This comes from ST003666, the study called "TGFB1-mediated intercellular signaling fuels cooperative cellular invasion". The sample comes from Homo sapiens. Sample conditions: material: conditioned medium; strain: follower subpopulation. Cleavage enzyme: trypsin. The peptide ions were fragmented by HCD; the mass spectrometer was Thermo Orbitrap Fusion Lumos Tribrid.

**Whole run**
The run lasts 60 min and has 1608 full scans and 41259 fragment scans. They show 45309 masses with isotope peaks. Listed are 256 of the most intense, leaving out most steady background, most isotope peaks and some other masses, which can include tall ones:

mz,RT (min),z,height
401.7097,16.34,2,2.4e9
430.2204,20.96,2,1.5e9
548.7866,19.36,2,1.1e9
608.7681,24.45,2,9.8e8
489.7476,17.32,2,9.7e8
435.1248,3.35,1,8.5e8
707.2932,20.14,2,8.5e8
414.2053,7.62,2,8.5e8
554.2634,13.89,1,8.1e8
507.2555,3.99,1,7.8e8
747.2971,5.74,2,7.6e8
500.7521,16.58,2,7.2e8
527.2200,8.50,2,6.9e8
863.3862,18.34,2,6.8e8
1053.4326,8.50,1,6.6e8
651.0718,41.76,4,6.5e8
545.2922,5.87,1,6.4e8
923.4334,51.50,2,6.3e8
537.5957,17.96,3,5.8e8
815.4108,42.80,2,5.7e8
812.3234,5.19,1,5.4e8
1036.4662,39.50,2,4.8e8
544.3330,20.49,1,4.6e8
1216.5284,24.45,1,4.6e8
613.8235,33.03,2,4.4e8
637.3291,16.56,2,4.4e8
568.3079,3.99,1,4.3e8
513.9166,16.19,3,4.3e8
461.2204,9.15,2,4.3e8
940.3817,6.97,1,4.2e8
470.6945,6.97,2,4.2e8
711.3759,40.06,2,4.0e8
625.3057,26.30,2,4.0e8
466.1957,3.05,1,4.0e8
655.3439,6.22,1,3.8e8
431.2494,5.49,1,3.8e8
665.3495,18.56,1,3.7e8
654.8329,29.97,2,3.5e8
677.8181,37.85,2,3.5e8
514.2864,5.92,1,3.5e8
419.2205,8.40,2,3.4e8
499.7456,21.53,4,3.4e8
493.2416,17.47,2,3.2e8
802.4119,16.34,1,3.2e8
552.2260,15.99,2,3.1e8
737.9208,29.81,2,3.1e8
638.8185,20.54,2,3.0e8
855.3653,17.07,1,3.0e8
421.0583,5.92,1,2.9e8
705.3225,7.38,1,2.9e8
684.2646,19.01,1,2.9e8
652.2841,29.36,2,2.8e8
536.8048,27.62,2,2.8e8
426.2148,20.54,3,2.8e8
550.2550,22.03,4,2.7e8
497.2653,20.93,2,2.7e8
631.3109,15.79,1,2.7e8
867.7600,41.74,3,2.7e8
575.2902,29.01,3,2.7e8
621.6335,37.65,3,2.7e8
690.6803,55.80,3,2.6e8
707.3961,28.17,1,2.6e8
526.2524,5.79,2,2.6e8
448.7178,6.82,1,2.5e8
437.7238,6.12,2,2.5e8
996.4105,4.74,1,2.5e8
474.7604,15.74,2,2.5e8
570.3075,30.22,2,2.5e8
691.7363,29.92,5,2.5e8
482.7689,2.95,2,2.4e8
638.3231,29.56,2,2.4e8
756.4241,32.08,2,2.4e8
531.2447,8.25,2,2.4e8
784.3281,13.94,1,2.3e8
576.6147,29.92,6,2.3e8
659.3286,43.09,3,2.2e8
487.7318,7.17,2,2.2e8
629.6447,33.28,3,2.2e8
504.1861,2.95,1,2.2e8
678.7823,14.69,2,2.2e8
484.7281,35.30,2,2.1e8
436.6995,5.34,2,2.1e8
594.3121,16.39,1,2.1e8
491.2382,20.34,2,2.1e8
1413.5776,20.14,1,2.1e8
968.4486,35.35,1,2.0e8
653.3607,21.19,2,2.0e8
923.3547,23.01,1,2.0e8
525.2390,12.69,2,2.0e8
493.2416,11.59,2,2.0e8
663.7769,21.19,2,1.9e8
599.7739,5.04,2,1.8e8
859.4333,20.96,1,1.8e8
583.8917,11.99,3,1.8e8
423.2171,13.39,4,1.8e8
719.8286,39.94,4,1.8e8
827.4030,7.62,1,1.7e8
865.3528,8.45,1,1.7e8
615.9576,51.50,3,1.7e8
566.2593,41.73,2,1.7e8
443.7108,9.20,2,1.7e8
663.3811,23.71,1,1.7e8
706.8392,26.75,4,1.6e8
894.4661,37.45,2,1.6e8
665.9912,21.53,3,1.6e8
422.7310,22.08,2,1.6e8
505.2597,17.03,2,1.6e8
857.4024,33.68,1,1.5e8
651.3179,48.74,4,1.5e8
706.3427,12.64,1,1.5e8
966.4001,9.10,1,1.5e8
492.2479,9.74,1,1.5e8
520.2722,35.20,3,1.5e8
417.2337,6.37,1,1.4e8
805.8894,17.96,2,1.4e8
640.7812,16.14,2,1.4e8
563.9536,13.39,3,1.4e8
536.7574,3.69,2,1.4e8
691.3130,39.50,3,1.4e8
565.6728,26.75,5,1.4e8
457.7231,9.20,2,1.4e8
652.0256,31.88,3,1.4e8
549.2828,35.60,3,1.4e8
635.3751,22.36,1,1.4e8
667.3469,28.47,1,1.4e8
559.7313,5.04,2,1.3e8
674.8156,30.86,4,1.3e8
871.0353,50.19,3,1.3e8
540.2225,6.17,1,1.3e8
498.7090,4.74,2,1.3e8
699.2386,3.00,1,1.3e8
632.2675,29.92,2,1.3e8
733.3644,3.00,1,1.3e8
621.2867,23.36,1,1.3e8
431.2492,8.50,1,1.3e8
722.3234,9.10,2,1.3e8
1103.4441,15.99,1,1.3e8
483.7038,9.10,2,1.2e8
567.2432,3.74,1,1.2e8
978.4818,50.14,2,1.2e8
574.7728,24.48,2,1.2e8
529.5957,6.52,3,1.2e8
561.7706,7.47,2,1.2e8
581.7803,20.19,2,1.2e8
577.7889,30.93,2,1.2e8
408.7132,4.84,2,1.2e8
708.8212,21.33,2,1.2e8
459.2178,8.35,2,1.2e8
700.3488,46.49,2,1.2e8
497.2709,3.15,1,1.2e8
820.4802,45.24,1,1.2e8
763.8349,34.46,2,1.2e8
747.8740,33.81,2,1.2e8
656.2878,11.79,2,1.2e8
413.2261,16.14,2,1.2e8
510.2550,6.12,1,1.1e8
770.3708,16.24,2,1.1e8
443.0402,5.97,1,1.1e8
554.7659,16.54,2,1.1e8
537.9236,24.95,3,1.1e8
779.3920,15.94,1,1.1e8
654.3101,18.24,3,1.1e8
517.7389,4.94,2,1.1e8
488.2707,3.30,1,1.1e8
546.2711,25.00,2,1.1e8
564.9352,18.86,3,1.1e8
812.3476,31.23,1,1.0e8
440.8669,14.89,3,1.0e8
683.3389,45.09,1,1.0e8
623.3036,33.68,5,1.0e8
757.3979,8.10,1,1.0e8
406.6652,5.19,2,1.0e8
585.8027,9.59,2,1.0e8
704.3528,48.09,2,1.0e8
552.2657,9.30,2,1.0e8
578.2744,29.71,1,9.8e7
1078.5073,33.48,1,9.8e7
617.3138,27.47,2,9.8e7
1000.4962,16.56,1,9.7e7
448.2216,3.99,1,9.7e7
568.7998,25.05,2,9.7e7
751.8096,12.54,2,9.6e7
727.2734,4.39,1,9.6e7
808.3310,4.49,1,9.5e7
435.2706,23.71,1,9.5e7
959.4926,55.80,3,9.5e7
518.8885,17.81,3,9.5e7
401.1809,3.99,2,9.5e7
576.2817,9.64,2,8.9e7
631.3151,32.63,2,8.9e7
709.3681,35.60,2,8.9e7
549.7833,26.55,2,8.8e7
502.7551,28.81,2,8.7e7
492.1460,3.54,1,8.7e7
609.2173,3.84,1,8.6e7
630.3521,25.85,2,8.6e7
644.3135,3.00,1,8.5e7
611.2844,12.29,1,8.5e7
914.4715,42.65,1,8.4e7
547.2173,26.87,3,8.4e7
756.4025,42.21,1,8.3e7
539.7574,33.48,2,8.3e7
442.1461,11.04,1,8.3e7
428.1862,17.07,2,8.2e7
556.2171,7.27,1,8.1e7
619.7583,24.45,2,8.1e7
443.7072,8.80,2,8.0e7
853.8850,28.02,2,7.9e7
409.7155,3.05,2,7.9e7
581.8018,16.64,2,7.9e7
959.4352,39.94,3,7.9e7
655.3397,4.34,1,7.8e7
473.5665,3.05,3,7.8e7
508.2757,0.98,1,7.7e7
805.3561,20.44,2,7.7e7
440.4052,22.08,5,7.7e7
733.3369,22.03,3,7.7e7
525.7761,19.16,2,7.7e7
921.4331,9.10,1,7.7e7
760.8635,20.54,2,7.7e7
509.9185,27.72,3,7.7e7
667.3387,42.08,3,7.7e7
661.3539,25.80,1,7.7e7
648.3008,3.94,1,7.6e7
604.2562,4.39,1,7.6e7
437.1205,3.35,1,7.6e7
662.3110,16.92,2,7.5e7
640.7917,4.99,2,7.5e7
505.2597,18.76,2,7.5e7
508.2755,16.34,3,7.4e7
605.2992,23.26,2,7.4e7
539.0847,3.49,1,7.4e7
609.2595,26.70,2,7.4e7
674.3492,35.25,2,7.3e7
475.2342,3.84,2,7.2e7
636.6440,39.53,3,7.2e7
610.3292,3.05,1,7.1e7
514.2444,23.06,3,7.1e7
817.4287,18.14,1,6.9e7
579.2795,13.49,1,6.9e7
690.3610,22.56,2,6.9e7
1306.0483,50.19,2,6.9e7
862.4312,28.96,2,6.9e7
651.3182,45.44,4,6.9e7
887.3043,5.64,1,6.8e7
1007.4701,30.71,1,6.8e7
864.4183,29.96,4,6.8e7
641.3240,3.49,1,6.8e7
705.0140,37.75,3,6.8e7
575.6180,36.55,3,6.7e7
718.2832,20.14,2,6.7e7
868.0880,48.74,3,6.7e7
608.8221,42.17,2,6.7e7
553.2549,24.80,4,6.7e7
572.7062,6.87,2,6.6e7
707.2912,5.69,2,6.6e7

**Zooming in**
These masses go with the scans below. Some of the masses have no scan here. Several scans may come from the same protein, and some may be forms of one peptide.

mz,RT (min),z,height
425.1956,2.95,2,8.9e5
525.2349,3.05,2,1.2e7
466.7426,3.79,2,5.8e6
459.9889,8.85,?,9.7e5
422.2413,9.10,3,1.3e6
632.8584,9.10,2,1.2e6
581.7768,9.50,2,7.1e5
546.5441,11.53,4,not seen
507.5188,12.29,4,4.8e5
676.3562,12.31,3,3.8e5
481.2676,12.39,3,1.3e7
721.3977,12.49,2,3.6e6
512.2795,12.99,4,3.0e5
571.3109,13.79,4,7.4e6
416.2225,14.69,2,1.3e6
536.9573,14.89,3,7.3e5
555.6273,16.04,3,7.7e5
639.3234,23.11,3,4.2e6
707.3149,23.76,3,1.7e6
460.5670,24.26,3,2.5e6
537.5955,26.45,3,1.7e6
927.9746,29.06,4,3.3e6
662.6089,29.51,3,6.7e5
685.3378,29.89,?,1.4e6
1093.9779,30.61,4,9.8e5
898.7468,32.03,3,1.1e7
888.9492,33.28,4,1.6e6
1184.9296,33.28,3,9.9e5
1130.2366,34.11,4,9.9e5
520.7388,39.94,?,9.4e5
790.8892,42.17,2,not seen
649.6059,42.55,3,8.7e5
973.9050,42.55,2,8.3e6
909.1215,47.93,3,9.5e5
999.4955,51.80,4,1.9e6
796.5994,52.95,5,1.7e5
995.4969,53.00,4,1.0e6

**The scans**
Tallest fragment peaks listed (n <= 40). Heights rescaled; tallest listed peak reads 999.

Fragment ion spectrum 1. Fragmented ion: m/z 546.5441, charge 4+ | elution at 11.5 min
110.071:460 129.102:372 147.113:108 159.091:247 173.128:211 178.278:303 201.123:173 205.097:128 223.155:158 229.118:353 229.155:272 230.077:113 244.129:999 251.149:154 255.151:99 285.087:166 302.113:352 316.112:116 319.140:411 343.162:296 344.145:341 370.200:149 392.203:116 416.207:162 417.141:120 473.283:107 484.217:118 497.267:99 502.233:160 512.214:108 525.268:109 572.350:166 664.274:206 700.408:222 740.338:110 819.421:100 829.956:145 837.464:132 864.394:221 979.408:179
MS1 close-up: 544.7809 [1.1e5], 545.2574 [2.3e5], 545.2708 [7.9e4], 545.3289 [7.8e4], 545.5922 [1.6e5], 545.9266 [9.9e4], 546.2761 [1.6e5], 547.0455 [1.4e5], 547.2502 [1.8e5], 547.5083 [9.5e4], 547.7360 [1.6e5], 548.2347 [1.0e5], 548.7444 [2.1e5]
Candidate: HIHHPPEASVQIHQVAQVR, 0.90
Assigned peaks: [(110.071, "immonium H"), (223.155, "a2"), (251.149, "b2"), (370.200, "b3-18"), (473.283, "y4"), (525.268, "b4"), (572.350, "y5"), (700.408, "y6"), (829.956, "y15^2+"), (837.464, "y7")]

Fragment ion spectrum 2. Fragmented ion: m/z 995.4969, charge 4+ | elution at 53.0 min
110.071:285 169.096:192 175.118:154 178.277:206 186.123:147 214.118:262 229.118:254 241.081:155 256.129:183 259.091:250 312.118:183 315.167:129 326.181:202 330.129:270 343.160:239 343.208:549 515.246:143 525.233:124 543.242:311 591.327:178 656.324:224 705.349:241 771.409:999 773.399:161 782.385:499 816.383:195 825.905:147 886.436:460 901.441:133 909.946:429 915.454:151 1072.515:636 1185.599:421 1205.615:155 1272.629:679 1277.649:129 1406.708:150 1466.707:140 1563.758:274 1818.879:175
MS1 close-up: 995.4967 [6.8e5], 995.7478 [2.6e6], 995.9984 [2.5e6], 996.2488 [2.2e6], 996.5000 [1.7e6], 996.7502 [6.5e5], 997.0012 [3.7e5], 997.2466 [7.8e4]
Candidate: GGVEEALVENSVETRPPPWLPASPGHSLWDSNNIPAR, 0.90
Assigned peaks: [(110.071, "immonium H"), (169.096, "PA internal"), (175.118, "y1"), (186.123, "a3"), (214.118, "b3"), (229.118, "VE internal"), (241.081, "EE-18 internal"), (256.129, "PAS internal"), (259.091, "EE internal"), (312.118, "EEA-18 internal"), (315.167, "a4"), (326.181, "y3-17"), (330.129, "EEA internal"), (343.160, "b4"), (343.208, "y3"), (515.246, "a6"), (525.233, "b6-18"), (543.242, "b6"), (591.327, "PPPWL internal"), (656.324, "b7"), (705.349, "y12^2+"), (771.409, "y7"), (782.385, "y14^2+"), (825.905, "y15^2+"), (886.436, "y8"), (901.441, "y17-17^2+"), (909.946, "y17^2+"), (1072.515, "y9"), (1185.599, "y10"), (1272.629, "y11"), (1466.707, "y13"), (1563.758, "y14"), (1818.879, "y17")]

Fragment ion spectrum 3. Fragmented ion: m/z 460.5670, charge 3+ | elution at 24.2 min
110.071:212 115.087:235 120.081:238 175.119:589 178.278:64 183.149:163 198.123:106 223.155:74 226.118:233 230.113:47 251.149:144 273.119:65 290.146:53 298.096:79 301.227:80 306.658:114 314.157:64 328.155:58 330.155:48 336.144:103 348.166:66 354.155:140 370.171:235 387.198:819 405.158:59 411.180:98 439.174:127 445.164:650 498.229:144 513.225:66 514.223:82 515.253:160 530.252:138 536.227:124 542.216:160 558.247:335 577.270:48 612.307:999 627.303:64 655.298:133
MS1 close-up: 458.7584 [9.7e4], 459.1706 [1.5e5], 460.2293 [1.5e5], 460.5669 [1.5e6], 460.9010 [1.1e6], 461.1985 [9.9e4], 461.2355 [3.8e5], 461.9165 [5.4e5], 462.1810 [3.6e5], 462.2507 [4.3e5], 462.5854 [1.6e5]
Candidate: FC[+57.0215]HLPIPQPDR, 0.99
Assigned peaks: [(110.071, "immonium H"), (120.081, "immonium F"), (175.119, "y1"), (198.123, "PQ-28 internal"), (223.155, "HL-28 internal"), (226.118, "PQ internal"), (251.149, "HL internal"), (273.119, "y2-17"), (290.146, "y2"), (298.096, "C[+57.0215]H internal"), (306.658, "y5^2+"), (328.155, "b5^2+"), (370.171, "y3-17"), (387.198, "y3"), (411.180, "C[+57.0215]HL internal"), (445.164, "b3"), (498.229, "y4-17"), (515.253, "y4"), (530.252, "a4"), (558.247, "b4"), (612.307, "y5"), (627.303, "a5"), (655.298, "b5")]

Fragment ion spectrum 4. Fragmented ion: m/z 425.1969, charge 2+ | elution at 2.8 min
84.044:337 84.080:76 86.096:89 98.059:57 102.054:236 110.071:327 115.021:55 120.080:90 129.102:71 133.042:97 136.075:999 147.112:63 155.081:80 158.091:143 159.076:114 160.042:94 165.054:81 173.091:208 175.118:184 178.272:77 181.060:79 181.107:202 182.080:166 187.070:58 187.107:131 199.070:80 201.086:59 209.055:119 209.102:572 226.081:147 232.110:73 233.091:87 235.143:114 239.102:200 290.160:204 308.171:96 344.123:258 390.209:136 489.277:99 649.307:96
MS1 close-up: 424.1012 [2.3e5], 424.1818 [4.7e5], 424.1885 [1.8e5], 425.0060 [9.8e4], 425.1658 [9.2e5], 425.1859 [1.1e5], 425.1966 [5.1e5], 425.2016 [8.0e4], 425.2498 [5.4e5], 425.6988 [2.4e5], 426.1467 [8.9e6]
Candidate: AEC[+57.0215]VNTR, 0.65
Assigned peaks: [(84.044, "immonium E-18"), (102.054, "immonium E"), (133.042, "immonium C(cam)"), (158.091, "y1-17"), (173.091, "a2"), (175.118, "y1"), (201.086, "b2"), (390.209, "y3"), (489.277, "y4"), (649.307, "y5")]

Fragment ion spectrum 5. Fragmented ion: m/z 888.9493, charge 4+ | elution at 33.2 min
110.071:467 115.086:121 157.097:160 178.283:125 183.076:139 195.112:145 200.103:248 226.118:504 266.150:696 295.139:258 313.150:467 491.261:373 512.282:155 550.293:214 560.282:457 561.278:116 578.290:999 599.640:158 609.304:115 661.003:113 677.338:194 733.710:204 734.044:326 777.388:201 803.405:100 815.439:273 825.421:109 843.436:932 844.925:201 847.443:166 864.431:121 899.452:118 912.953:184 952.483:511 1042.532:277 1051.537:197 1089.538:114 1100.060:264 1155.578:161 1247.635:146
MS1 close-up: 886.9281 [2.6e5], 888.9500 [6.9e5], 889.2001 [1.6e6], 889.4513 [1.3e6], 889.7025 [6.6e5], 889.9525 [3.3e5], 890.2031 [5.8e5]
Candidate: AQPPAPQSPPAPQSPPAGTLSGLSQTHPSQQHVGLS, 0.60
Assigned peaks: [(110.071, "immonium H"), (183.076, "b2-17"), (200.103, "b2"), (226.118, "PAG internal"), (266.150, "PPA internal"), (295.139, "PQS-18 internal"), (313.150, "PQS internal"), (491.261, "PPAPQ internal"), (512.282, "y5"), (578.290, "PPAPQS internal"), (677.338, "PSQQHV internal"), (733.710, "y22^3+"), (734.044, "y22^3+ isotope"), (777.388, "b8"), (952.483, "y9"), (1042.532, "b11"), (1051.537, "y21^2+"), (1089.538, "y10"), (1100.060, "y22^2+")]

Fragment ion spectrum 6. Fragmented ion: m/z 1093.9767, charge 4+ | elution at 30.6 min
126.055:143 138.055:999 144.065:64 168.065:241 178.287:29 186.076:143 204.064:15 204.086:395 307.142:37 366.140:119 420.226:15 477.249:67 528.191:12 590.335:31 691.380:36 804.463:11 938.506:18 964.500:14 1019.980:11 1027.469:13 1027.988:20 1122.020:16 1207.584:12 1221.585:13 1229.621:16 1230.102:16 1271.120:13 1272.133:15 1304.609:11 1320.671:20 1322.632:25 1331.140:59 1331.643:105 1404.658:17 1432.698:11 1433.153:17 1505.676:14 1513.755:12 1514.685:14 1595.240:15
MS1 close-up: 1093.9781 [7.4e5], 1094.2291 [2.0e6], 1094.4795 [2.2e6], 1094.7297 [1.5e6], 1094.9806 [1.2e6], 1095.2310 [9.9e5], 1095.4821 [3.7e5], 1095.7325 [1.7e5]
Candidate: RLNLTHC[+57.0215]QDINEC[+57.0215]LTLGLC[+57.0215]K plus an N-glycan near 1915 Da; its composition is open, 0.90
Assigned peaks: [(138.055, "ox HexNAc fragment"), (144.065, "ox HexNAc fragment"), (168.065, "ox HexNAc-2H2O"), (186.076, "ox HexNAc-H2O"), (204.086, "ox HexNAc"), (307.142, "y2"), (366.140, "ox HexHexNAc"), (420.226, "y3"), (477.249, "y4"), (528.191, "ox Hex2HexNAc"), (590.335, "y5"), (691.380, "y6"), (804.463, "y7"), (964.500, "y8"), (1019.980, "b17^2+"), (1207.584, "y10"), (1229.621, "Y0^2+"), (1320.671, "y11"), (1331.140, "Y1^2+"), (1331.643, "Y1^2+ isotope"), (1432.698, "Y2^2+")]

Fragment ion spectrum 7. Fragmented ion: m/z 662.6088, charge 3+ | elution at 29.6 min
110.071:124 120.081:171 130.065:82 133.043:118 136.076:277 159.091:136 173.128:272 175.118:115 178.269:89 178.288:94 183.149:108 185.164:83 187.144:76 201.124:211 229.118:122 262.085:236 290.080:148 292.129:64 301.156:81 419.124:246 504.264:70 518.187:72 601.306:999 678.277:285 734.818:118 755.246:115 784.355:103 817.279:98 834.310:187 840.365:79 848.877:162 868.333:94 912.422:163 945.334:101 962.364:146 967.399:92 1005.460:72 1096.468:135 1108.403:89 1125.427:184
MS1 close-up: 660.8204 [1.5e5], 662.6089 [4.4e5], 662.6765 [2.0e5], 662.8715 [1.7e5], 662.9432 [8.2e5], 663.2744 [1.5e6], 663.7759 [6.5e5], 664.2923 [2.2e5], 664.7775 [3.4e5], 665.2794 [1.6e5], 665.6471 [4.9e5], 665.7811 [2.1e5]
Candidate: C[+57.0215]EEVIPDEEFDPQNSR + a sodium ion in place of a proton (+21.982 Da) (site open), 0.40
Assigned peaks: [(120.081, "immonium F"), (133.043, "a1"), (175.118, "y1"), (201.124, "EV-28 internal"), (229.118, "EV internal"), (262.085, "a2"), (290.080, "b2"), (301.156, "y5^2+"), (419.124, "b3"), (518.187, "b4"), (601.306, "y5"), (678.277, "y11^2+"), (734.818, "y12^2+"), (755.246, "PD[+21.9819]EEFD internal"), (784.355, "y13^2+"), (840.365, "y14-17^2+"), (848.877, "y14^2+")]

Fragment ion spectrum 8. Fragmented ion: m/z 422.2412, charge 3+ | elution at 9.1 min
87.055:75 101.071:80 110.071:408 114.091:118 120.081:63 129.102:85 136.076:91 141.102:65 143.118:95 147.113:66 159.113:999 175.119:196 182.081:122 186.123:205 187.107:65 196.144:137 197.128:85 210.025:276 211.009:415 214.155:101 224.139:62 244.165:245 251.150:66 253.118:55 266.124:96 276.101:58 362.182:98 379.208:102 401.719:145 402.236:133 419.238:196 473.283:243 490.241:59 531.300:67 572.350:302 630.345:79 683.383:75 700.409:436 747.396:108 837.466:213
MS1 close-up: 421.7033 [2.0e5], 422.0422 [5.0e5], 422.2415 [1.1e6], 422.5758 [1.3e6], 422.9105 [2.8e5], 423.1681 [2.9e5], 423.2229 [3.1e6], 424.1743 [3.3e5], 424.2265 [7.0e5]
Relative to scan 1, this peptide measures about 918.45 Da lighter. Recurring here: scan 1's y4, y5, y6 and y7.
Candidate: SVQIHQVAQVR, 0.99
Assigned peaks: [(101.071, "immonium Q"), (110.071, "immonium H"), (159.113, "a2"), (175.119, "y1"), (187.107, "b2"), (251.150, "IH internal"), (266.124, "HQ internal"), (379.208, "QIH internal"), (419.238, "y7^2+"), (473.283, "y4"), (531.300, "y9-17^2+"), (572.350, "y5"), (683.383, "y6-17"), (700.409, "y6"), (837.466, "y7")]

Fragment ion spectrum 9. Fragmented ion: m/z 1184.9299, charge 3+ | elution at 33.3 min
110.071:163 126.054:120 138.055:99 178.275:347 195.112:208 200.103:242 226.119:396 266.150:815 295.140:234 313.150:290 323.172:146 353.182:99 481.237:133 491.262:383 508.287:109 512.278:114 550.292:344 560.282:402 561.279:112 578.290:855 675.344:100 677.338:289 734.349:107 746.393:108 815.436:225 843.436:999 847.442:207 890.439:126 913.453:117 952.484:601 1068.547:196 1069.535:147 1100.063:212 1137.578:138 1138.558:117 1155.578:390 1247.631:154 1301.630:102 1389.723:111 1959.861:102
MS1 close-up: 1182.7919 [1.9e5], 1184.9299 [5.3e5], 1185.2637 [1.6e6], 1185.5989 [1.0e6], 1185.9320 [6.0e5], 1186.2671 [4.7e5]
Candidate: AQPPAPQSPPAPQSPPAGTLSGLSQTHPSQQHVGLS, 0.60
Assigned peaks: [(110.071, "immonium H"), (200.103, "b2"), (512.278, "y5"), (952.484, "y9"), (1100.063, "y22^2+"), (1247.631, "y25-17^2+"), (1301.630, "y12-17")]

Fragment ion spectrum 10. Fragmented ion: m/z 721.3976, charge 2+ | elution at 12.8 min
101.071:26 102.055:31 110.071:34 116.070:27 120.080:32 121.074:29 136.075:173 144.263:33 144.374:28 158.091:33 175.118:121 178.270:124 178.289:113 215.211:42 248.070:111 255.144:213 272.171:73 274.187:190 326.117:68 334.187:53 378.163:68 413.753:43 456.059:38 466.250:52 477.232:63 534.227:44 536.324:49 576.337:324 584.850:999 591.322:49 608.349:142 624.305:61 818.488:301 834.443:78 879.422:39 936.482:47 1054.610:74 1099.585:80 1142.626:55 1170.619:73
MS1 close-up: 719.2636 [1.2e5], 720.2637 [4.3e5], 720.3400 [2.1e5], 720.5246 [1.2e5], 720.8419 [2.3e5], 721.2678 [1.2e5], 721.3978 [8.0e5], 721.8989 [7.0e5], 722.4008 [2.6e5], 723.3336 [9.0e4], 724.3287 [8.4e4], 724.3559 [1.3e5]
Candidate: SGEPPRPLPPAAPR, 0.99
Assigned peaks: [(102.055, "immonium E"), (158.091, "y1-17"), (175.118, "y1"), (255.144, "y2-17"), (272.171, "y2"), (466.250, "b9^2+"), (536.324, "y10^2+"), (576.337, "y11-17^2+"), (584.850, "y11^2+"), (591.322, "y6-17"), (608.349, "y6"), (624.305, "b6"), (818.488, "y8"), (834.443, "b8"), (1054.610, "y10-17"), (1099.585, "b11"), (1142.626, "a12"), (1170.619, "b12")]

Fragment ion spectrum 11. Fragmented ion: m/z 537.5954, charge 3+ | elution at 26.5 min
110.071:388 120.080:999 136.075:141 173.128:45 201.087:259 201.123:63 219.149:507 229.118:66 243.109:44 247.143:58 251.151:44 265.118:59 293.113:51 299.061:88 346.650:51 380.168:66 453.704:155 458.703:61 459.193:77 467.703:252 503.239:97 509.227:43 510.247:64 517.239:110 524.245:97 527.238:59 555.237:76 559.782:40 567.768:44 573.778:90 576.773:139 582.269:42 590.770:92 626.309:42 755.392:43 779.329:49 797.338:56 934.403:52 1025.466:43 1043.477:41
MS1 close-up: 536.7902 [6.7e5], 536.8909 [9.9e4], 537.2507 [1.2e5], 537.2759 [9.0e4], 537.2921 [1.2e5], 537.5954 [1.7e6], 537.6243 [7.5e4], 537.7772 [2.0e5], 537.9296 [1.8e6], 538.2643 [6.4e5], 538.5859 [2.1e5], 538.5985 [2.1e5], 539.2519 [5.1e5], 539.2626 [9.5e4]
Candidate: YFEC[+57.0215]QAKYGAFVK, 0.25
Assigned peaks: [(120.080, "immonium F"), (136.075, "immonium Y")]

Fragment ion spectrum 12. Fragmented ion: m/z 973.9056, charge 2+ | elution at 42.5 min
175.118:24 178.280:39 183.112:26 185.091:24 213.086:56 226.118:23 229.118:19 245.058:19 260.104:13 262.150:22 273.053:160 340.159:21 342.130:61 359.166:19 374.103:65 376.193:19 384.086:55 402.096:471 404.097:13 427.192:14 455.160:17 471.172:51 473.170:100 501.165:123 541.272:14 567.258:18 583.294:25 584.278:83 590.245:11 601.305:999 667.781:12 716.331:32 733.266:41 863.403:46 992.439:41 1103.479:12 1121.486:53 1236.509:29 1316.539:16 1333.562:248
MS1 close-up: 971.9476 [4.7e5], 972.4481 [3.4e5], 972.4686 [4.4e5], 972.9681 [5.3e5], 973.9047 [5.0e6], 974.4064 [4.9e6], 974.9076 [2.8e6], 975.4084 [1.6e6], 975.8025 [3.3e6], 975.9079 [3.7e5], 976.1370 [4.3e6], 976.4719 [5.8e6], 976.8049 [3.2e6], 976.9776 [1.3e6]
Candidate: C[+39.9949]EEVIPDEEFDPQNSR, 0.75
Assigned peaks: [(175.118, "y1"), (185.091, "PD-28 internal"), (213.086, "PD internal"), (226.118, "PQ internal"), (229.118, "EV internal"), (245.058, "a2"), (262.150, "y2"), (273.053, "b2"), (340.159, "PQN internal"), (342.130, "PDE internal"), (359.166, "y3-17"), (374.103, "a3"), (376.193, "y3"), (384.086, "b3-18"), (402.096, "b3"), (427.192, "PQNS internal"), (471.172, "PDEE internal"), (473.170, "a4"), (501.165, "b4"), (583.294, "y5-18"), (584.278, "y5-17"), (601.305, "y5"), (716.331, "y6"), (733.266, "PDEEFD internal"), (863.403, "y7"), (992.439, "y8"), (1103.479, "y9-18"), (1121.486, "y9"), (1236.509, "y10"), (1316.539, "y11-17"), (1333.562, "y11")]

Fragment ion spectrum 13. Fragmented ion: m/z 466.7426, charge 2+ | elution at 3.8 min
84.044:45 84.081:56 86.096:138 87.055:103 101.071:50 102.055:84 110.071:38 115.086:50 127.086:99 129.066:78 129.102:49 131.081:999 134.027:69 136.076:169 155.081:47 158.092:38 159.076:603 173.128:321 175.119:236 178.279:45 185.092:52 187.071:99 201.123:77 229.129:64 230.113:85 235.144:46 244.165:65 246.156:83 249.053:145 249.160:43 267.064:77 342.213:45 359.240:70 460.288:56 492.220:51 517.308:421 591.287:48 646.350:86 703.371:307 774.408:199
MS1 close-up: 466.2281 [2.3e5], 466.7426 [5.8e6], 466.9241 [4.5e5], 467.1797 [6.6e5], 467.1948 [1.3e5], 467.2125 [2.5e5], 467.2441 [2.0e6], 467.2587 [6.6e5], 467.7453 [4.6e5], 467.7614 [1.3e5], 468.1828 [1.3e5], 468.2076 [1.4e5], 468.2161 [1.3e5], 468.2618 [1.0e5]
Candidate: SAAGEGTLAR, 0.99
Assigned peaks: [(84.044, "immonium E-18"), (86.096, "immonium L/I"), (101.071, "AG-28 internal"), (102.055, "immonium E"), (129.066, "AG internal"), (131.081, "a2"), (158.092, "y1-17"), (159.076, "b2"), (175.119, "y1"), (187.071, "GE internal"), (229.129, "y2-17"), (230.113, "b3"), (246.156, "y2"), (342.213, "y3-17"), (359.240, "y3"), (460.288, "y4"), (517.308, "y5"), (646.350, "y6"), (703.371, "y7"), (774.408, "y8")]

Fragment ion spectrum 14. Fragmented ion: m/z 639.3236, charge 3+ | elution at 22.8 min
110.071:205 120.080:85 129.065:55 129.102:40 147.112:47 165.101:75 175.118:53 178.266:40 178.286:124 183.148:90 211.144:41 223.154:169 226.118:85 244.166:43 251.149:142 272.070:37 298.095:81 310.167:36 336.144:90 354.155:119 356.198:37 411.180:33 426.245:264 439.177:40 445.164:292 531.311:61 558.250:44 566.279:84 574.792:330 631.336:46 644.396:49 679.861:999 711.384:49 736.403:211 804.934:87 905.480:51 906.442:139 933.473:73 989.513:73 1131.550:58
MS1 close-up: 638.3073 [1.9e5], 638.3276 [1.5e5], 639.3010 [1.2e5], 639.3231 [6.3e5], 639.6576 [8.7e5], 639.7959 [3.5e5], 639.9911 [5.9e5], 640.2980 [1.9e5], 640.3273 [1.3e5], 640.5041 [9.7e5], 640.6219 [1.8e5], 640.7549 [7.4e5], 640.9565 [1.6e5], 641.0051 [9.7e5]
Compared with scan 3, this peptide measures about 536.27 Da heavier. Shared peaks include that scan's b3, b4 and y1. Moved by the same mass, divided by the ion's charge: that scan's y5^2+ to 574.792 (y10^2+ here).
Candidate: FC[+57.0215]HLPIPQPDREPPGR, 0.99
Assigned peaks: [(110.071, "immonium H"), (120.080, "immonium F"), (165.101, "y3^2+"), (175.118, "y1"), (183.148, "LP-28 internal"), (211.144, "LP internal"), (223.154, "HL-28 internal"), (226.118, "PQ internal"), (251.149, "HL internal"), (298.095, "C[+57.0215]H internal"), (356.198, "y6^2+"), (411.180, "C[+57.0215]HL internal"), (426.245, "y4"), (445.164, "b3"), (558.250, "b4"), (566.279, "y10-17^2+"), (574.792, "y10^2+"), (631.336, "y11^2+"), (679.861, "y12^2+"), (711.384, "y6"), (736.403, "y13^2+"), (804.934, "y14^2+"), (906.442, "y8-17"), (1131.550, "y10-17")]

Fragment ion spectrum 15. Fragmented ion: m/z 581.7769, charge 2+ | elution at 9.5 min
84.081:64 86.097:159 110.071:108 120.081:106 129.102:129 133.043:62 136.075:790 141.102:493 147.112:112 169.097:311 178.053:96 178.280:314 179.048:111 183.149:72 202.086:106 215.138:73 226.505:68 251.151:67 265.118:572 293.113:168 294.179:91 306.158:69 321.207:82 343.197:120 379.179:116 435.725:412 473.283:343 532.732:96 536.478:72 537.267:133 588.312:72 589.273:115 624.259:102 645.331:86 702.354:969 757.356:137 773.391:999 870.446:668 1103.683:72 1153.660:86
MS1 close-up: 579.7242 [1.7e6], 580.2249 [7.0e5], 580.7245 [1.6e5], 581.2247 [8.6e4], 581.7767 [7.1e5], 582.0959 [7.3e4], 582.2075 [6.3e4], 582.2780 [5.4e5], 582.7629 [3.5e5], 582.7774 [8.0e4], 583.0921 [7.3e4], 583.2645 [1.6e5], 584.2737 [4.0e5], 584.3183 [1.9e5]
Candidate: YEPAGGDANRL, 0.99
Assigned peaks: [(86.097, "immonium L/I"), (136.075, "immonium Y"), (141.102, "PA-28 internal"), (169.097, "PA internal"), (265.118, "a2"), (293.113, "b2"), (435.725, "y9^2+"), (473.283, "y4"), (588.312, "y5"), (645.331, "y6"), (702.354, "y7"), (773.391, "y8"), (870.446, "y9")]

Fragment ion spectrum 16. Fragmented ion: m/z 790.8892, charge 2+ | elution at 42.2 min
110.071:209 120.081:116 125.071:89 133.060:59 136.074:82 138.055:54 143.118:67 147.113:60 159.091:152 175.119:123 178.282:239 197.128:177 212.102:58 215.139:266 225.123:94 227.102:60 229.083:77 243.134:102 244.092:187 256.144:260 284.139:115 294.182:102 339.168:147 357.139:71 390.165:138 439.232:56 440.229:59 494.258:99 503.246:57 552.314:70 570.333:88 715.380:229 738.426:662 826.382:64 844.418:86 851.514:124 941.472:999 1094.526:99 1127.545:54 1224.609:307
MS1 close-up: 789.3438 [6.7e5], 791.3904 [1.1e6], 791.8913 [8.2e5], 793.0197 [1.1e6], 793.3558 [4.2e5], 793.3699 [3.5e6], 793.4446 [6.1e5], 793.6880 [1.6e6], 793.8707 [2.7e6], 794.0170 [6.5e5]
Candidate: ELNPWPEYIYTR, 0.99
Assigned peaks: [(136.074, "immonium Y"), (159.091, "immonium W"), (175.119, "y1"), (212.102, "NP internal"), (215.139, "a2"), (225.123, "b2-18"), (227.102, "PE internal"), (243.134, "b2"), (256.144, "PW-28 internal"), (284.139, "PW internal"), (339.168, "b3-18"), (390.165, "PEY internal"), (439.232, "y3"), (552.314, "y4"), (715.380, "y5"), (844.418, "y6"), (941.472, "y7"), (1127.545, "y8"), (1224.609, "y9")]

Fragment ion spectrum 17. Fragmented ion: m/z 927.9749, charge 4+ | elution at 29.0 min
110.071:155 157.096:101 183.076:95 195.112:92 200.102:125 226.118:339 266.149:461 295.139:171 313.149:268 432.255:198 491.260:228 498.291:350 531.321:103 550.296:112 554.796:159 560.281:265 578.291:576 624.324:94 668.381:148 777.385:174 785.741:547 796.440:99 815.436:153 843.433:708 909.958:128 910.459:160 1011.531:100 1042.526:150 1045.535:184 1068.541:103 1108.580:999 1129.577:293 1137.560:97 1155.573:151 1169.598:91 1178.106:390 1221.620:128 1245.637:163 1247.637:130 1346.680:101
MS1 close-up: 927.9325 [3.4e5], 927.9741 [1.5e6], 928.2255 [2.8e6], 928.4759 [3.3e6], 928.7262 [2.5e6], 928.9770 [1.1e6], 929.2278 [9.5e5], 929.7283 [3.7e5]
Candidate: AQPPAPQSPPAPQSPPAGTLSGLSQTHPSQQHVGLSR, 0.90
Assigned peaks: [(110.071, "immonium H"), (157.096, "VG internal"), (183.076, "b2-17"), (195.112, "PP internal"), (200.102, "b2"), (226.118, "QP internal"), (266.149, "y7^3+"), (295.139, "PQS-18 internal"), (313.149, "PQS internal"), (432.255, "y4"), (491.260, "PPAPQ internal"), (531.321, "y5"), (554.796, "y10^2+"), (578.291, "PPAPQS internal"), (668.381, "y6"), (777.385, "b8"), (785.741, "y23^3+"), (796.440, "y7"), (909.958, "y17^2+"), (910.459, "y17^2+ isotope"), (1011.531, "y9"), (1042.526, "b11"), (1045.535, "y20^2+"), (1108.580, "y10"), (1129.577, "y22^2+"), (1169.598, "y23-17^2+"), (1178.106, "y23^2+"), (1221.620, "y24^2+"), (1245.637, "y11"), (1346.680, "y12")]

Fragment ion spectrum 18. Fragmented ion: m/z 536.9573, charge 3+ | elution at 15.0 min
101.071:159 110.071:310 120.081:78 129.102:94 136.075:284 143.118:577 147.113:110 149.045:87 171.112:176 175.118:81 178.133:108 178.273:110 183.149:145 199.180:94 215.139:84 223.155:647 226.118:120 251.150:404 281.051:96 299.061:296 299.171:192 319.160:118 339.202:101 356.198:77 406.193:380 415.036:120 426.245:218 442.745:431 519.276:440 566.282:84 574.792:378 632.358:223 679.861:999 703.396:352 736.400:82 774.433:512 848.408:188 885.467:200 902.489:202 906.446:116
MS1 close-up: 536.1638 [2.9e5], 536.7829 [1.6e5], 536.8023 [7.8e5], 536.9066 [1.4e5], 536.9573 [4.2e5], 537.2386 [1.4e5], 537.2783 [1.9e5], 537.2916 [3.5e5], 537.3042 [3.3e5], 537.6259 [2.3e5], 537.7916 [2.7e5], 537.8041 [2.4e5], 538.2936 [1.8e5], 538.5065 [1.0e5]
Relative to scan 14, this peptide measures about 307.10 Da lighter. Recurring here: that scan's y1, y4, y6^2+, y10^2+, y12^2+ and y13^2+. Moved by the same mass: that scan's b4 to 251.150 (b2 here).
Candidate: HLPIPQPDREPPGR, 0.90
Assigned peaks: [(101.071, "immonium Q"), (110.071, "immonium H"), (175.118, "y1"), (223.155, "a2"), (226.118, "PQ internal"), (251.150, "b2"), (339.202, "IPQ internal"), (356.198, "y6^2+"), (426.245, "y4"), (519.276, "b9-17^2+"), (566.282, "y10-17^2+"), (574.792, "y10^2+"), (679.861, "y12^2+"), (736.400, "y13^2+"), (906.446, "y8-17")]

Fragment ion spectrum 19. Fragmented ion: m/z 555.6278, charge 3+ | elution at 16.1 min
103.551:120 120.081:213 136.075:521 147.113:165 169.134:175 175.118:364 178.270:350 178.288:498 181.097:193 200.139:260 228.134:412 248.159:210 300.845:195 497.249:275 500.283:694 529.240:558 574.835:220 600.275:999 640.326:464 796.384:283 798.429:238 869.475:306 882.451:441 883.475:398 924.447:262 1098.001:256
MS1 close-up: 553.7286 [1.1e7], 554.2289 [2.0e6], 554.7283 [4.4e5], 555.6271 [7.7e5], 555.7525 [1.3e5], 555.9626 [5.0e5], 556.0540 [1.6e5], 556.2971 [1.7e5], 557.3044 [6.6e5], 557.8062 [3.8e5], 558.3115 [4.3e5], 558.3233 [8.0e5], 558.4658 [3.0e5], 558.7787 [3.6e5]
Candidate: REQDAPVAGLQPVER, 0.90
Assigned peaks: [(175.118, "y1"), (228.134, "VAG internal"), (500.283, "y4"), (529.240, "b4"), (600.275, "b5"), (796.384, "b7"), (798.429, "y7"), (869.475, "y8"), (924.447, "b9")]

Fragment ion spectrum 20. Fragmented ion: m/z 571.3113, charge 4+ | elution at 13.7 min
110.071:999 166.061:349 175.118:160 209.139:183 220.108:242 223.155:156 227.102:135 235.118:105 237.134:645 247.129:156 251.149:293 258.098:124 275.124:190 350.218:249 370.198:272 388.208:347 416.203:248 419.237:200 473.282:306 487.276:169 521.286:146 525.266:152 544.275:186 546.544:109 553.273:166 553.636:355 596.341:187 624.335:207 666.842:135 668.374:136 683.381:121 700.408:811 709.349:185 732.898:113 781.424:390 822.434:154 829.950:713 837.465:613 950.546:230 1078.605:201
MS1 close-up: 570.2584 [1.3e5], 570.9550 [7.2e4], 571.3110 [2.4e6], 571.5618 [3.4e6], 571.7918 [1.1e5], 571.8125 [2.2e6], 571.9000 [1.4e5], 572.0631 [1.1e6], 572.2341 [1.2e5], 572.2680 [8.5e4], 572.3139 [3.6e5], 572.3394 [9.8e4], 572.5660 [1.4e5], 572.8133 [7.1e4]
Compared with scan 1, the neutral mass is about 99.07 Da heavier. The peaks in common include that scan's y4, y6, y7 and y15^2+. Shifted by that mass: scan 1's b2 to 350.218 (b3 here), b4 to 624.335 (b5 here).
Candidate: VHIHHPPEASVQIHQVAQVR, 0.99
Assigned peaks: [(110.071, "immonium H"), (175.118, "y1"), (209.139, "a2"), (223.155, "HI-28 internal"), (227.102, "PE internal"), (235.118, "HP internal"), (237.134, "b2"), (247.129, "HH-28 internal"), (251.149, "HI internal"), (275.124, "HH internal"), (350.218, "b3"), (388.208, "HIH internal"), (419.237, "y7^2+"), (473.282, "y4"), (487.276, "b4"), (521.286, "y14^3+"), (525.266, "HIHH internal"), (544.275, "b10-18^2+"), (546.544, "y19^4+"), (553.636, "y15^3+"), (596.341, "a5"), (624.335, "b5"), (666.842, "b12^2+"), (668.374, "y12^2+"), (683.381, "y6-17"), (700.408, "y6"), (732.898, "y13^2+"), (781.424, "y14^2+"), (829.950, "y15^2+"), (837.465, "y7"), (950.546, "y8"), (1078.605, "y9")]

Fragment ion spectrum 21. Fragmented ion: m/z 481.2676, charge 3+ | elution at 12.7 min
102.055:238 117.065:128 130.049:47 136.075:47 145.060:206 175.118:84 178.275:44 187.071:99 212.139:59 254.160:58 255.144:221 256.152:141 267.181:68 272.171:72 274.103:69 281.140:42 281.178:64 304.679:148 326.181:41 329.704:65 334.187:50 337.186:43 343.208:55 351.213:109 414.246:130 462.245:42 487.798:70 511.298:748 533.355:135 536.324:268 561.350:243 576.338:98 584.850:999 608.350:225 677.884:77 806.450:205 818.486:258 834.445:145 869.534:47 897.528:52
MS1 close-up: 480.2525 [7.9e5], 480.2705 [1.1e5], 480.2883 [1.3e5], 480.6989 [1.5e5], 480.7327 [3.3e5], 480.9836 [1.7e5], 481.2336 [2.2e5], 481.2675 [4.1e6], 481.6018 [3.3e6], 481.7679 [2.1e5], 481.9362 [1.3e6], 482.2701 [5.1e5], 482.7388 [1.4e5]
The same neutral mass as scan 10, in a different charge state and at about the same time. Shared peaks include that scan's b8, y1, y2, y6, y8, y10^2+ and y11^2+.
Candidate: SGEPPRPLPPAAPR, 0.99
Assigned peaks: [(102.055, "immonium E"), (117.065, "a2"), (145.060, "b2"), (175.118, "y1"), (187.071, "GE internal"), (254.160, "y2-18"), (255.144, "y2-17"), (256.152, "y5^2+"), (272.171, "y2"), (274.103, "b3"), (304.679, "y6^2+"), (326.181, "y3-17"), (337.186, "PPAA internal"), (343.208, "y3"), (351.213, "PPR internal"), (414.246, "y4"), (487.798, "y9^2+"), (511.298, "y5"), (536.324, "y10^2+"), (561.350, "PPRPL internal"), (576.338, "y11-17^2+"), (584.850, "y11^2+"), (608.350, "y6"), (677.884, "y13^2+"), (806.450, "a8"), (818.486, "y8"), (834.445, "b8")]

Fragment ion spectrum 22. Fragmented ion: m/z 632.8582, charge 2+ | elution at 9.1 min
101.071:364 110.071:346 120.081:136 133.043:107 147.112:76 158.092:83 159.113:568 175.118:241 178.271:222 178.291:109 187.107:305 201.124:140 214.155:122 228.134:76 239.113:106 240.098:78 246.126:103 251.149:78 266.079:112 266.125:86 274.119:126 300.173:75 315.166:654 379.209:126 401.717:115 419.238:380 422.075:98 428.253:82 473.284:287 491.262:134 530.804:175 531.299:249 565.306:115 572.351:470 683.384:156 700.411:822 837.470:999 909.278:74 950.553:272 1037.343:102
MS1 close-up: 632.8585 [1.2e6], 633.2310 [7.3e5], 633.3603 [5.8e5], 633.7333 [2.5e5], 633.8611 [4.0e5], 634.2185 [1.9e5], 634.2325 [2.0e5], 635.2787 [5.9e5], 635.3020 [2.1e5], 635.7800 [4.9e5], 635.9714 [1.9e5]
Same neutral mass as scan 8, at another charge and at about the same time. Recurring here: that scan's b2, y1, y4, y5, y6, y7 and y7^2+.
Candidate: SVQIHQVAQVR, 0.99
Assigned peaks: [(101.071, "immonium Q"), (110.071, "immonium H"), (158.092, "y1-17"), (159.113, "a2"), (175.118, "y1"), (187.107, "b2"), (228.134, "VQ internal"), (251.149, "IH internal"), (266.125, "HQ internal"), (315.166, "b3"), (379.209, "QIH internal"), (419.238, "y7^2+"), (428.253, "b4"), (473.284, "y4"), (531.299, "y9-17^2+"), (565.306, "b5"), (572.351, "y5"), (683.384, "y6-17"), (700.411, "y6"), (837.470, "y7"), (950.553, "y8")]

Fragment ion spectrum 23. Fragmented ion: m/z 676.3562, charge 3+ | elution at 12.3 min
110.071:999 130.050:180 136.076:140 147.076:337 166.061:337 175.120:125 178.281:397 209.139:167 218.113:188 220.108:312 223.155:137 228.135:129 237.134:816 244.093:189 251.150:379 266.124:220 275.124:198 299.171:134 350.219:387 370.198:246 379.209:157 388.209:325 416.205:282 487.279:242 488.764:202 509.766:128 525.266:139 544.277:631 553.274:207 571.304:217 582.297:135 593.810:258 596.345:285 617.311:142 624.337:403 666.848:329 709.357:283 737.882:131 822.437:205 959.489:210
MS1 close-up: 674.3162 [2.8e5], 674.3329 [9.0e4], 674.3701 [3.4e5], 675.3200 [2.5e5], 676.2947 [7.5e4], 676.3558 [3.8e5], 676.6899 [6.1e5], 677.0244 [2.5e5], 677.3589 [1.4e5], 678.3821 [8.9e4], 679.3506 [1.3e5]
Against scan 20, this peptide measures about 255.17 Da lighter. Recurring here: that scan's b2, b3, b4, b5 and b12^2+. Shifted by that mass: that scan's y4 to 218.113 (y2 here), y7 to 582.297 (y5 here).
Candidate: VHIHHPPEASVQIHQVAQ, 0.99
Assigned peaks: [(110.071, "immonium H"), (130.050, "y1-17"), (147.076, "y1"), (209.139, "a2"), (218.113, "y2"), (223.155, "HI-28 internal"), (228.135, "VQ internal"), (237.134, "b2"), (251.150, "HI internal"), (266.124, "HQ internal"), (275.124, "HH internal"), (299.171, "y3-18"), (350.219, "b3"), (379.209, "QIH internal"), (388.209, "HIH internal"), (487.279, "b4"), (509.766, "b9^2+"), (525.266, "HIHH internal"), (544.277, "b10-18^2+"), (553.274, "b10^2+"), (582.297, "y5"), (593.810, "b11-18^2+"), (596.345, "a5"), (624.337, "b5"), (666.848, "b12^2+")]

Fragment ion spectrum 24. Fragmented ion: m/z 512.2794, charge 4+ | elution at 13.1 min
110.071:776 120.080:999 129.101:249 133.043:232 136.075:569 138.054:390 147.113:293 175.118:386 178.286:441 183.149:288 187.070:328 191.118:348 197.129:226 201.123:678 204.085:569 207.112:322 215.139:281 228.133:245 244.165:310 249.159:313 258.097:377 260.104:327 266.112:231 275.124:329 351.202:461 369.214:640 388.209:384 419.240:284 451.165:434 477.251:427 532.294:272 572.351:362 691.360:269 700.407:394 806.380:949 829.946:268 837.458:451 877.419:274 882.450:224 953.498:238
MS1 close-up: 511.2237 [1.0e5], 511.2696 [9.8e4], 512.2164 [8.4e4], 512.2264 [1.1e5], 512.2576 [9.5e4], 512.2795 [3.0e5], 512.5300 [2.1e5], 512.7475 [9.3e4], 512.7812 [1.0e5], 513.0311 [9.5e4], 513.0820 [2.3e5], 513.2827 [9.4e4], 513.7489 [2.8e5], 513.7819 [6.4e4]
Relative to scan 1, this peptide measures about 137.06 Da lighter. The peaks in common include that scan's y5, y6, y7 and y15^2+. Moved by the same mass: scan 1's b4 to 388.209 (b3 here).
Candidate: IHHPPEASVQIHQVAQVR, 0.90
Assigned peaks: [(110.071, "immonium H"), (175.118, "y1"), (388.209, "b3"), (419.240, "y7^2+"), (572.351, "y5"), (700.407, "y6"), (829.946, "y15^2+"), (837.458, "y7")]

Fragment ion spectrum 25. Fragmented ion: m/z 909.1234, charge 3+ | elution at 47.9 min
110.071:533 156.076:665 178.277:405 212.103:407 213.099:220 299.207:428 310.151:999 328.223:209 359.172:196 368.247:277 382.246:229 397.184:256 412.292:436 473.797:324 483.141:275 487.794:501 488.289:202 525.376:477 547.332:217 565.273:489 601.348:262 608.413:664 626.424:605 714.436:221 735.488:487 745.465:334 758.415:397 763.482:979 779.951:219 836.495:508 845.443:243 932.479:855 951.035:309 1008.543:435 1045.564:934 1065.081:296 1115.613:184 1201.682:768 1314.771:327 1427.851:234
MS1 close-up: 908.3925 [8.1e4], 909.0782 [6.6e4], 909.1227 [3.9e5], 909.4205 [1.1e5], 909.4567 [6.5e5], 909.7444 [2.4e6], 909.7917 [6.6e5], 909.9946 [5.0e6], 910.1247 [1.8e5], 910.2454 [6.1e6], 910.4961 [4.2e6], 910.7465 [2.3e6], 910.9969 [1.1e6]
Relative to scan 2, the neutral mass is about 1253.61 Da lighter. Moved by the same mass: that scan's y13 to 213.099 (y2 here), y14 to 310.151 (y3 here), y17 to 565.273 (y6 here).
Candidate: GGVEEALVENSVETRPPPWLPASPGH, 0.60
Assigned peaks: [(110.071, "immonium H"), (156.076, "y1"), (213.099, "y2"), (310.151, "y3"), (397.184, "y4"), (565.273, "y6")]

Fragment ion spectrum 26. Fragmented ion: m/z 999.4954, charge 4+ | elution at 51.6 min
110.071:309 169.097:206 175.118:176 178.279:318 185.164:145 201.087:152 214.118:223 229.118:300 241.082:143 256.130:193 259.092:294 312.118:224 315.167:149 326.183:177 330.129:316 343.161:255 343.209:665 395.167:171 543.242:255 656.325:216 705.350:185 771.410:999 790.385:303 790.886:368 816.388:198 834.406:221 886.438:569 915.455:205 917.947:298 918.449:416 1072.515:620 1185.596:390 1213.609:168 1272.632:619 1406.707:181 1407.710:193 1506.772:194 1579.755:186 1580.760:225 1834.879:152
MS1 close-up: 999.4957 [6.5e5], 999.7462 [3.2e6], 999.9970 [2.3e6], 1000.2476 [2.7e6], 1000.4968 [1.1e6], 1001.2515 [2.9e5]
Candidate: GGVEEALVENSVETRPPPWLPASP[+15.9949]GHSLWDSNNIPAR, 0.40
Assigned peaks: [(110.071, "immonium H"), (169.097, "PA internal"), (175.118, "y1"), (201.087, "EA internal"), (214.118, "b3"), (229.118, "VE internal"), (241.082, "EE-18 internal"), (256.130, "PAS internal"), (259.092, "EE internal"), (312.118, "EEA-18 internal"), (315.167, "a4"), (326.183, "y3-17"), (330.129, "EEA internal"), (343.161, "b4"), (343.209, "y3"), (395.167, "SP[+15.9949]GH internal"), (543.242, "b6"), (656.325, "b7"), (705.350, "y12^2+"), (771.410, "y7"), (790.385, "y14^2+"), (790.886, "y14^2+ isotope"), (886.438, "y8"), (917.947, "y17^2+"), (918.449, "y17^2+ isotope"), (1072.515, "y9"), (1185.596, "y10"), (1272.632, "y11"), (1579.755, "y14"), (1580.760, "y14 isotope"), (1834.879, "y17")]

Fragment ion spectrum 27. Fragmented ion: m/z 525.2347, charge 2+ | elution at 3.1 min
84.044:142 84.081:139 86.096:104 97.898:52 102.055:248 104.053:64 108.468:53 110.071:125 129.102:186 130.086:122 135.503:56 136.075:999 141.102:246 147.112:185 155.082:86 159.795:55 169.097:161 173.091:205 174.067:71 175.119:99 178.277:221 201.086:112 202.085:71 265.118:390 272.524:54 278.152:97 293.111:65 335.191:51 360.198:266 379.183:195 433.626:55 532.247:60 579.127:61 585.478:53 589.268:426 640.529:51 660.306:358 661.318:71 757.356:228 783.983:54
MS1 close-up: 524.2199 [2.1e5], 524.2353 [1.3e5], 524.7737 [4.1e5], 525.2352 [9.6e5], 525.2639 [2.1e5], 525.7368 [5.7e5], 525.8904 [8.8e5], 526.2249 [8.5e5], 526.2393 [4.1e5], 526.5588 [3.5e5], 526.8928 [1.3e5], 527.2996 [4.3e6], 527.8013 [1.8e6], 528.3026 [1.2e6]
Against scan 15, the neutral mass is about 113.08 Da lighter. Recurring here: scan 15's b2. Shifted by that mass: that scan's y4 to 360.198 (y3 here), y6 to 532.247 (y5 here), y7 to 589.268 (y6 here), y8 to 660.306 (y7 here), y9 to 757.356 (y8 here).
Candidate: YEPAGGDANR, 0.99
Assigned peaks: [(84.044, "immonium E-18"), (102.055, "immonium E"), (136.075, "immonium Y"), (141.102, "PA-28 internal"), (169.097, "PA internal"), (175.119, "y1"), (265.118, "a2"), (293.111, "b2"), (360.198, "y3"), (379.183, "y8^2+"), (532.247, "y5"), (589.268, "y6"), (660.306, "y7"), (757.356, "y8")]

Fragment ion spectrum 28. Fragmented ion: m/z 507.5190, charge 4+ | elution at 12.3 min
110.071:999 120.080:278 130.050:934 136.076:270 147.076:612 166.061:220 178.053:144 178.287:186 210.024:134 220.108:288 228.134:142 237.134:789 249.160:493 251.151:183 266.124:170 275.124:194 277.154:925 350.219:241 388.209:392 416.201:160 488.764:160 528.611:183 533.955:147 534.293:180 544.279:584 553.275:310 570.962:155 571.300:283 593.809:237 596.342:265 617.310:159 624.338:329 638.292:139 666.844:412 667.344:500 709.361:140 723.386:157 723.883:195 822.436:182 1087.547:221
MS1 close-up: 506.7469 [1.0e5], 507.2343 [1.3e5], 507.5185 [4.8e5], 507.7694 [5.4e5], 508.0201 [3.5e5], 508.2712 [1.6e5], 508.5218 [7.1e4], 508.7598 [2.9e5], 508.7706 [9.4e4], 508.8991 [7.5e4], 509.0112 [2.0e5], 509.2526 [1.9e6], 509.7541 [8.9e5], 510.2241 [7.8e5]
Same neutral mass as scan 23, at another charge and at about the same time. The peaks in common include that scan's b2, b3, b5, b10^2+, b12^2+ and y1.
Candidate: VHIHHPPEASVQIHQVAQ, 0.90
Assigned peaks: [(110.071, "immonium H"), (130.050, "y1-17"), (147.076, "y1"), (228.134, "VQ internal"), (237.134, "b2"), (251.151, "HI internal"), (266.124, "HQ internal"), (275.124, "HH internal"), (350.219, "b3"), (388.209, "HIH internal"), (544.279, "b10-18^2+"), (553.275, "b10^2+"), (570.962, "b15^3+"), (571.300, "b15^3+ isotope"), (593.809, "b11-18^2+"), (596.342, "a5"), (624.338, "b5"), (666.844, "b12^2+"), (667.344, "b12^2+ isotope"), (723.386, "b13^2+"), (723.883, "b13^2+ isotope"), (1087.547, "b10-18")]

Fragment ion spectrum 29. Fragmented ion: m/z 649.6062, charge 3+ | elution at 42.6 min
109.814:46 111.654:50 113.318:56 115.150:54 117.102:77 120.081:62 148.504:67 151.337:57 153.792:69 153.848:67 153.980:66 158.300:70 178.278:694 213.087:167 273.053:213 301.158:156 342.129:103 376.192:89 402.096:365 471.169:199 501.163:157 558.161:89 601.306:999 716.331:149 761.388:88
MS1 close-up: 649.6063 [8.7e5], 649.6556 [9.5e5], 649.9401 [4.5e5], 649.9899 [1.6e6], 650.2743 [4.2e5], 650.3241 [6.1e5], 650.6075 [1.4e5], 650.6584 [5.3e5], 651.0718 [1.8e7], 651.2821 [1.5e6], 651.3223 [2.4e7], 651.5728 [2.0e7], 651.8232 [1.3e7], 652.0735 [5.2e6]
Candidate: C[+39.9949]EEVIPDEEFDPQNSR, 0.40
Assigned peaks: [(120.081, "immonium F"), (213.087, "PD internal"), (273.053, "b2"), (301.158, "y5^2+"), (342.129, "PDE internal"), (376.192, "y3"), (402.096, "b3"), (471.169, "PDEE internal"), (501.163, "b4"), (601.306, "y5"), (716.331, "y6")]

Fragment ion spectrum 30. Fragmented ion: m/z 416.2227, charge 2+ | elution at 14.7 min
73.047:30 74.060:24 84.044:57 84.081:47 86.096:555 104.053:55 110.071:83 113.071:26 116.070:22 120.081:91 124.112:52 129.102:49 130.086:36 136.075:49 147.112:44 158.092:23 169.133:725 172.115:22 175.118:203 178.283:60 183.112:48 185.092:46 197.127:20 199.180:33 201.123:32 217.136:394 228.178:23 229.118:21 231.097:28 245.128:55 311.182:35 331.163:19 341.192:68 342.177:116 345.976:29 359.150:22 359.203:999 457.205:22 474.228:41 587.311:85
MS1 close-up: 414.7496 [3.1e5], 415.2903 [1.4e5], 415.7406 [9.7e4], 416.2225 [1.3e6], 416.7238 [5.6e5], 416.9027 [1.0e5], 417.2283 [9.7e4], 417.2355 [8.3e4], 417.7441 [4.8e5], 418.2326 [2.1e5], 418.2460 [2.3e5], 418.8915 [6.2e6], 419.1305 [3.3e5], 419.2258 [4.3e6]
Candidate: LMLDPSR, 0.95
Assigned peaks: [(86.096, "immonium L/I"), (104.053, "immonium M"), (158.092, "y1-17"), (175.118, "y1"), (185.092, "PS internal"), (201.123, "LD-28 internal"), (217.136, "a2"), (229.118, "LD internal"), (245.128, "b2"), (341.192, "y3-18"), (342.177, "y3-17"), (359.203, "y3"), (457.205, "y4-17"), (474.228, "y4"), (587.311, "y5")]

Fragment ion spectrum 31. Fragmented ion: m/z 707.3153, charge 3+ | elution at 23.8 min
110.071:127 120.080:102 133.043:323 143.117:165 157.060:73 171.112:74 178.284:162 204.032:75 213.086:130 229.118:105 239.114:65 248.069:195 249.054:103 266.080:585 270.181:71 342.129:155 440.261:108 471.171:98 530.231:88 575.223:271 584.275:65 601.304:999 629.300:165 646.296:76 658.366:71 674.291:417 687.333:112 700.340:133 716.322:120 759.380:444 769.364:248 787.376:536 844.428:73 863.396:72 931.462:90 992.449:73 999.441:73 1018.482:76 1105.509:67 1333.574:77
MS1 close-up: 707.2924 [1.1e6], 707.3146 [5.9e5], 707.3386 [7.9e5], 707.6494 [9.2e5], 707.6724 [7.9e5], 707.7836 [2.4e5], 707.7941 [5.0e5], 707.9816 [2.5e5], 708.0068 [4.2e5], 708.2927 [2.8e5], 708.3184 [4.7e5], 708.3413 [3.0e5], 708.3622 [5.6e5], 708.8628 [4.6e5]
Candidate: RC[+57.0215]EEVIPDEEFDPQNSR, 0.99
Assigned peaks: [(120.080, "immonium F"), (133.043, "immonium C(cam)"), (213.086, "PD internal"), (229.118, "EV internal"), (342.129, "PDE internal"), (471.171, "PDEE internal"), (575.223, "b4"), (584.275, "y5-17"), (601.304, "y5"), (646.296, "a5"), (674.291, "b5"), (716.322, "y6"), (759.380, "a6"), (769.364, "b6-18"), (787.376, "b6"), (863.396, "y7"), (992.449, "y8"), (999.441, "b8"), (1333.574, "y11")]

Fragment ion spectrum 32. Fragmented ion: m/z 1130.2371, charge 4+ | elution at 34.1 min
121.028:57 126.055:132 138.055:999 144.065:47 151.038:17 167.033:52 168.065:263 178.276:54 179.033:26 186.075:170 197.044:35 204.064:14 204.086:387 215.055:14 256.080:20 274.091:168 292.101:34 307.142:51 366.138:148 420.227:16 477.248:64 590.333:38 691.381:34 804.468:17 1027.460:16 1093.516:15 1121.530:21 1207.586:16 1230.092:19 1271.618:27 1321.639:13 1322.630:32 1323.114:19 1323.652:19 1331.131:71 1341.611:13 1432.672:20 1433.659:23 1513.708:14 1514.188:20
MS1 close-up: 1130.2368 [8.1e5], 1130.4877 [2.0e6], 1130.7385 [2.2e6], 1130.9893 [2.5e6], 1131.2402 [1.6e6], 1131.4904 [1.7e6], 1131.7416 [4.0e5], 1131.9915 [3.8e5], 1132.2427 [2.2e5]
Candidate: RLNLTHC[+57.0215]QDINEC[+57.0215]LTLGLC[+57.0215]K carrying about 2060 Da of N-glycan of unsettled composition, 0.90
Assigned peaks: [(138.055, "ox HexNAc fragment"), (144.065, "ox HexNAc fragment"), (168.065, "ox HexNAc-2H2O"), (186.075, "ox HexNAc-H2O"), (204.086, "ox HexNAc"), (274.091, "ox NeuAc-H2O"), (292.101, "ox NeuAc"), (307.142, "y2"), (366.138, "ox HexHexNAc"), (420.227, "y3"), (477.248, "y4"), (590.333, "y5"), (691.381, "y6"), (804.468, "y7"), (1121.530, "b9-17"), (1207.586, "y10"), (1331.131, "Y1^2+"), (1432.672, "Y2^2+"), (1513.708, "Y3^2+")]

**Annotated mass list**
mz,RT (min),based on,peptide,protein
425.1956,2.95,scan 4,AEC[+57.0215]VNTR (uncertain),"LTBP2, if the peptide is right"
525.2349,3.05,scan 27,YEPAGGDANR,LTBP2
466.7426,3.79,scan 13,SAAGEGTLAR,LTBP2
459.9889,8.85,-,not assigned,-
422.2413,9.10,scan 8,SVQIHQVAQVR,LTBP2
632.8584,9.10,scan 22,SVQIHQVAQVR,LTBP2
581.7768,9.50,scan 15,YEPAGGDANRL,LTBP2
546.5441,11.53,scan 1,HIHHPPEASVQIHQVAQVR,LTBP2
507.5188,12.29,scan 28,VHIHHPPEASVQIHQVAQ,LTBP2
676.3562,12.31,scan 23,VHIHHPPEASVQIHQVAQ,LTBP2
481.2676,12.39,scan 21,SGEPPRPLPPAAPR,LTBP2
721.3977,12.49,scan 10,SGEPPRPLPPAAPR,LTBP2
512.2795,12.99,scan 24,IHHPPEASVQIHQVAQVR,LTBP2
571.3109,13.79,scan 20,VHIHHPPEASVQIHQVAQVR,LTBP2
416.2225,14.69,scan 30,LMLDPSR,LTBP2
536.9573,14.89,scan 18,HLPIPQPDREPPGR,LTBP2
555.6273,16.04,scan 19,REQDAPVAGLQPVER,LTBP2
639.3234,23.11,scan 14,FC[+57.0215]HLPIPQPDREPPGR,LTBP2
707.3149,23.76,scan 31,RC[+57.0215]EEVIPDEEFDPQNSR,LTBP2
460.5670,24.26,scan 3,FC[+57.0215]HLPIPQPDR,LTBP2
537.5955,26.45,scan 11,YFEC[+57.0215]QAKYGAFVK (only a guess),-
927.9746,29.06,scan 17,AQPPAPQSPPAPQSPPAGTLSGLSQTHPSQQHVGLSR,LTBP2
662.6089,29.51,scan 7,"C[+57.0215]EEVIPDEEFDPQNSR and a sodium ion in place of a proton (+21.982 Da), position not fixed by the fragments (only a guess)","LTBP2, if the peptide is right"
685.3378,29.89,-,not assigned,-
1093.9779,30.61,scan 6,"RLNLTHC[+57.0215]QDINEC[+57.0215]LTLGLC[+57.0215]K with an N-glycan of about 1915 Da, composition not settled",LTBP2
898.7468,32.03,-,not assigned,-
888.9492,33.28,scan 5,AQPPAPQSPPAPQSPPAGTLSGLSQTHPSQQHVGLS (uncertain),"LTBP2, if the peptide is right"
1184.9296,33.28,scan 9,AQPPAPQSPPAPQSPPAGTLSGLSQTHPSQQHVGLS (uncertain),"LTBP2, if the peptide is right"
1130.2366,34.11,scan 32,RLNLTHC[+57.0215]QDINEC[+57.0215]LTLGLC[+57.0215]K carrying about 2060 Da of N-glycan of unsettled composition,LTBP2
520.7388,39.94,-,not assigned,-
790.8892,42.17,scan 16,ELNPWPEYIYTR,TARS1
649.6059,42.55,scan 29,C[+39.9949]EEVIPDEEFDPQNSR (only a guess),"LTBP2, if the peptide is right"
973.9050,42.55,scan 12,C[+39.9949]EEVIPDEEFDPQNSR (uncertain),"LTBP2, if the peptide is right"
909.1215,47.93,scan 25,GGVEEALVENSVETRPPPWLPASPGH (uncertain),"LTBP2, if the peptide is right"
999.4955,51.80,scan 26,GGVEEALVENSVETRPPPWLPASP[+15.9949]GHSLWDSNNIPAR (only a guess),"LTBP2, if the peptide is right"
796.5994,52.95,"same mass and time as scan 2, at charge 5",GGVEEALVENSVETRPPPWLPASPGHSLWDSNNIPAR,LTBP2
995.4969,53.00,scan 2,GGVEEALVENSVETRPPPWLPASPGHSLWDSNNIPAR,LTBP2

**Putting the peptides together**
- Scans 1, 2, 3, 6, 8, 10, 13, 14, 15, 17, 18, 19, 20, 21, 22, 23, 24, 27, 28, 30, 31 and 32: 18 peptides of Latent-transforming growth factor beta-binding protein 2 (LTBP2, Q14767). These scans cover residues 43-53, 73-87, 217-233, 250-296, 426-441, 476-546, 614-633 and 652-658 of its 1821 residues. Scans 4, 5, 7, 9, 12, 25, 26 and 29 may belong here too.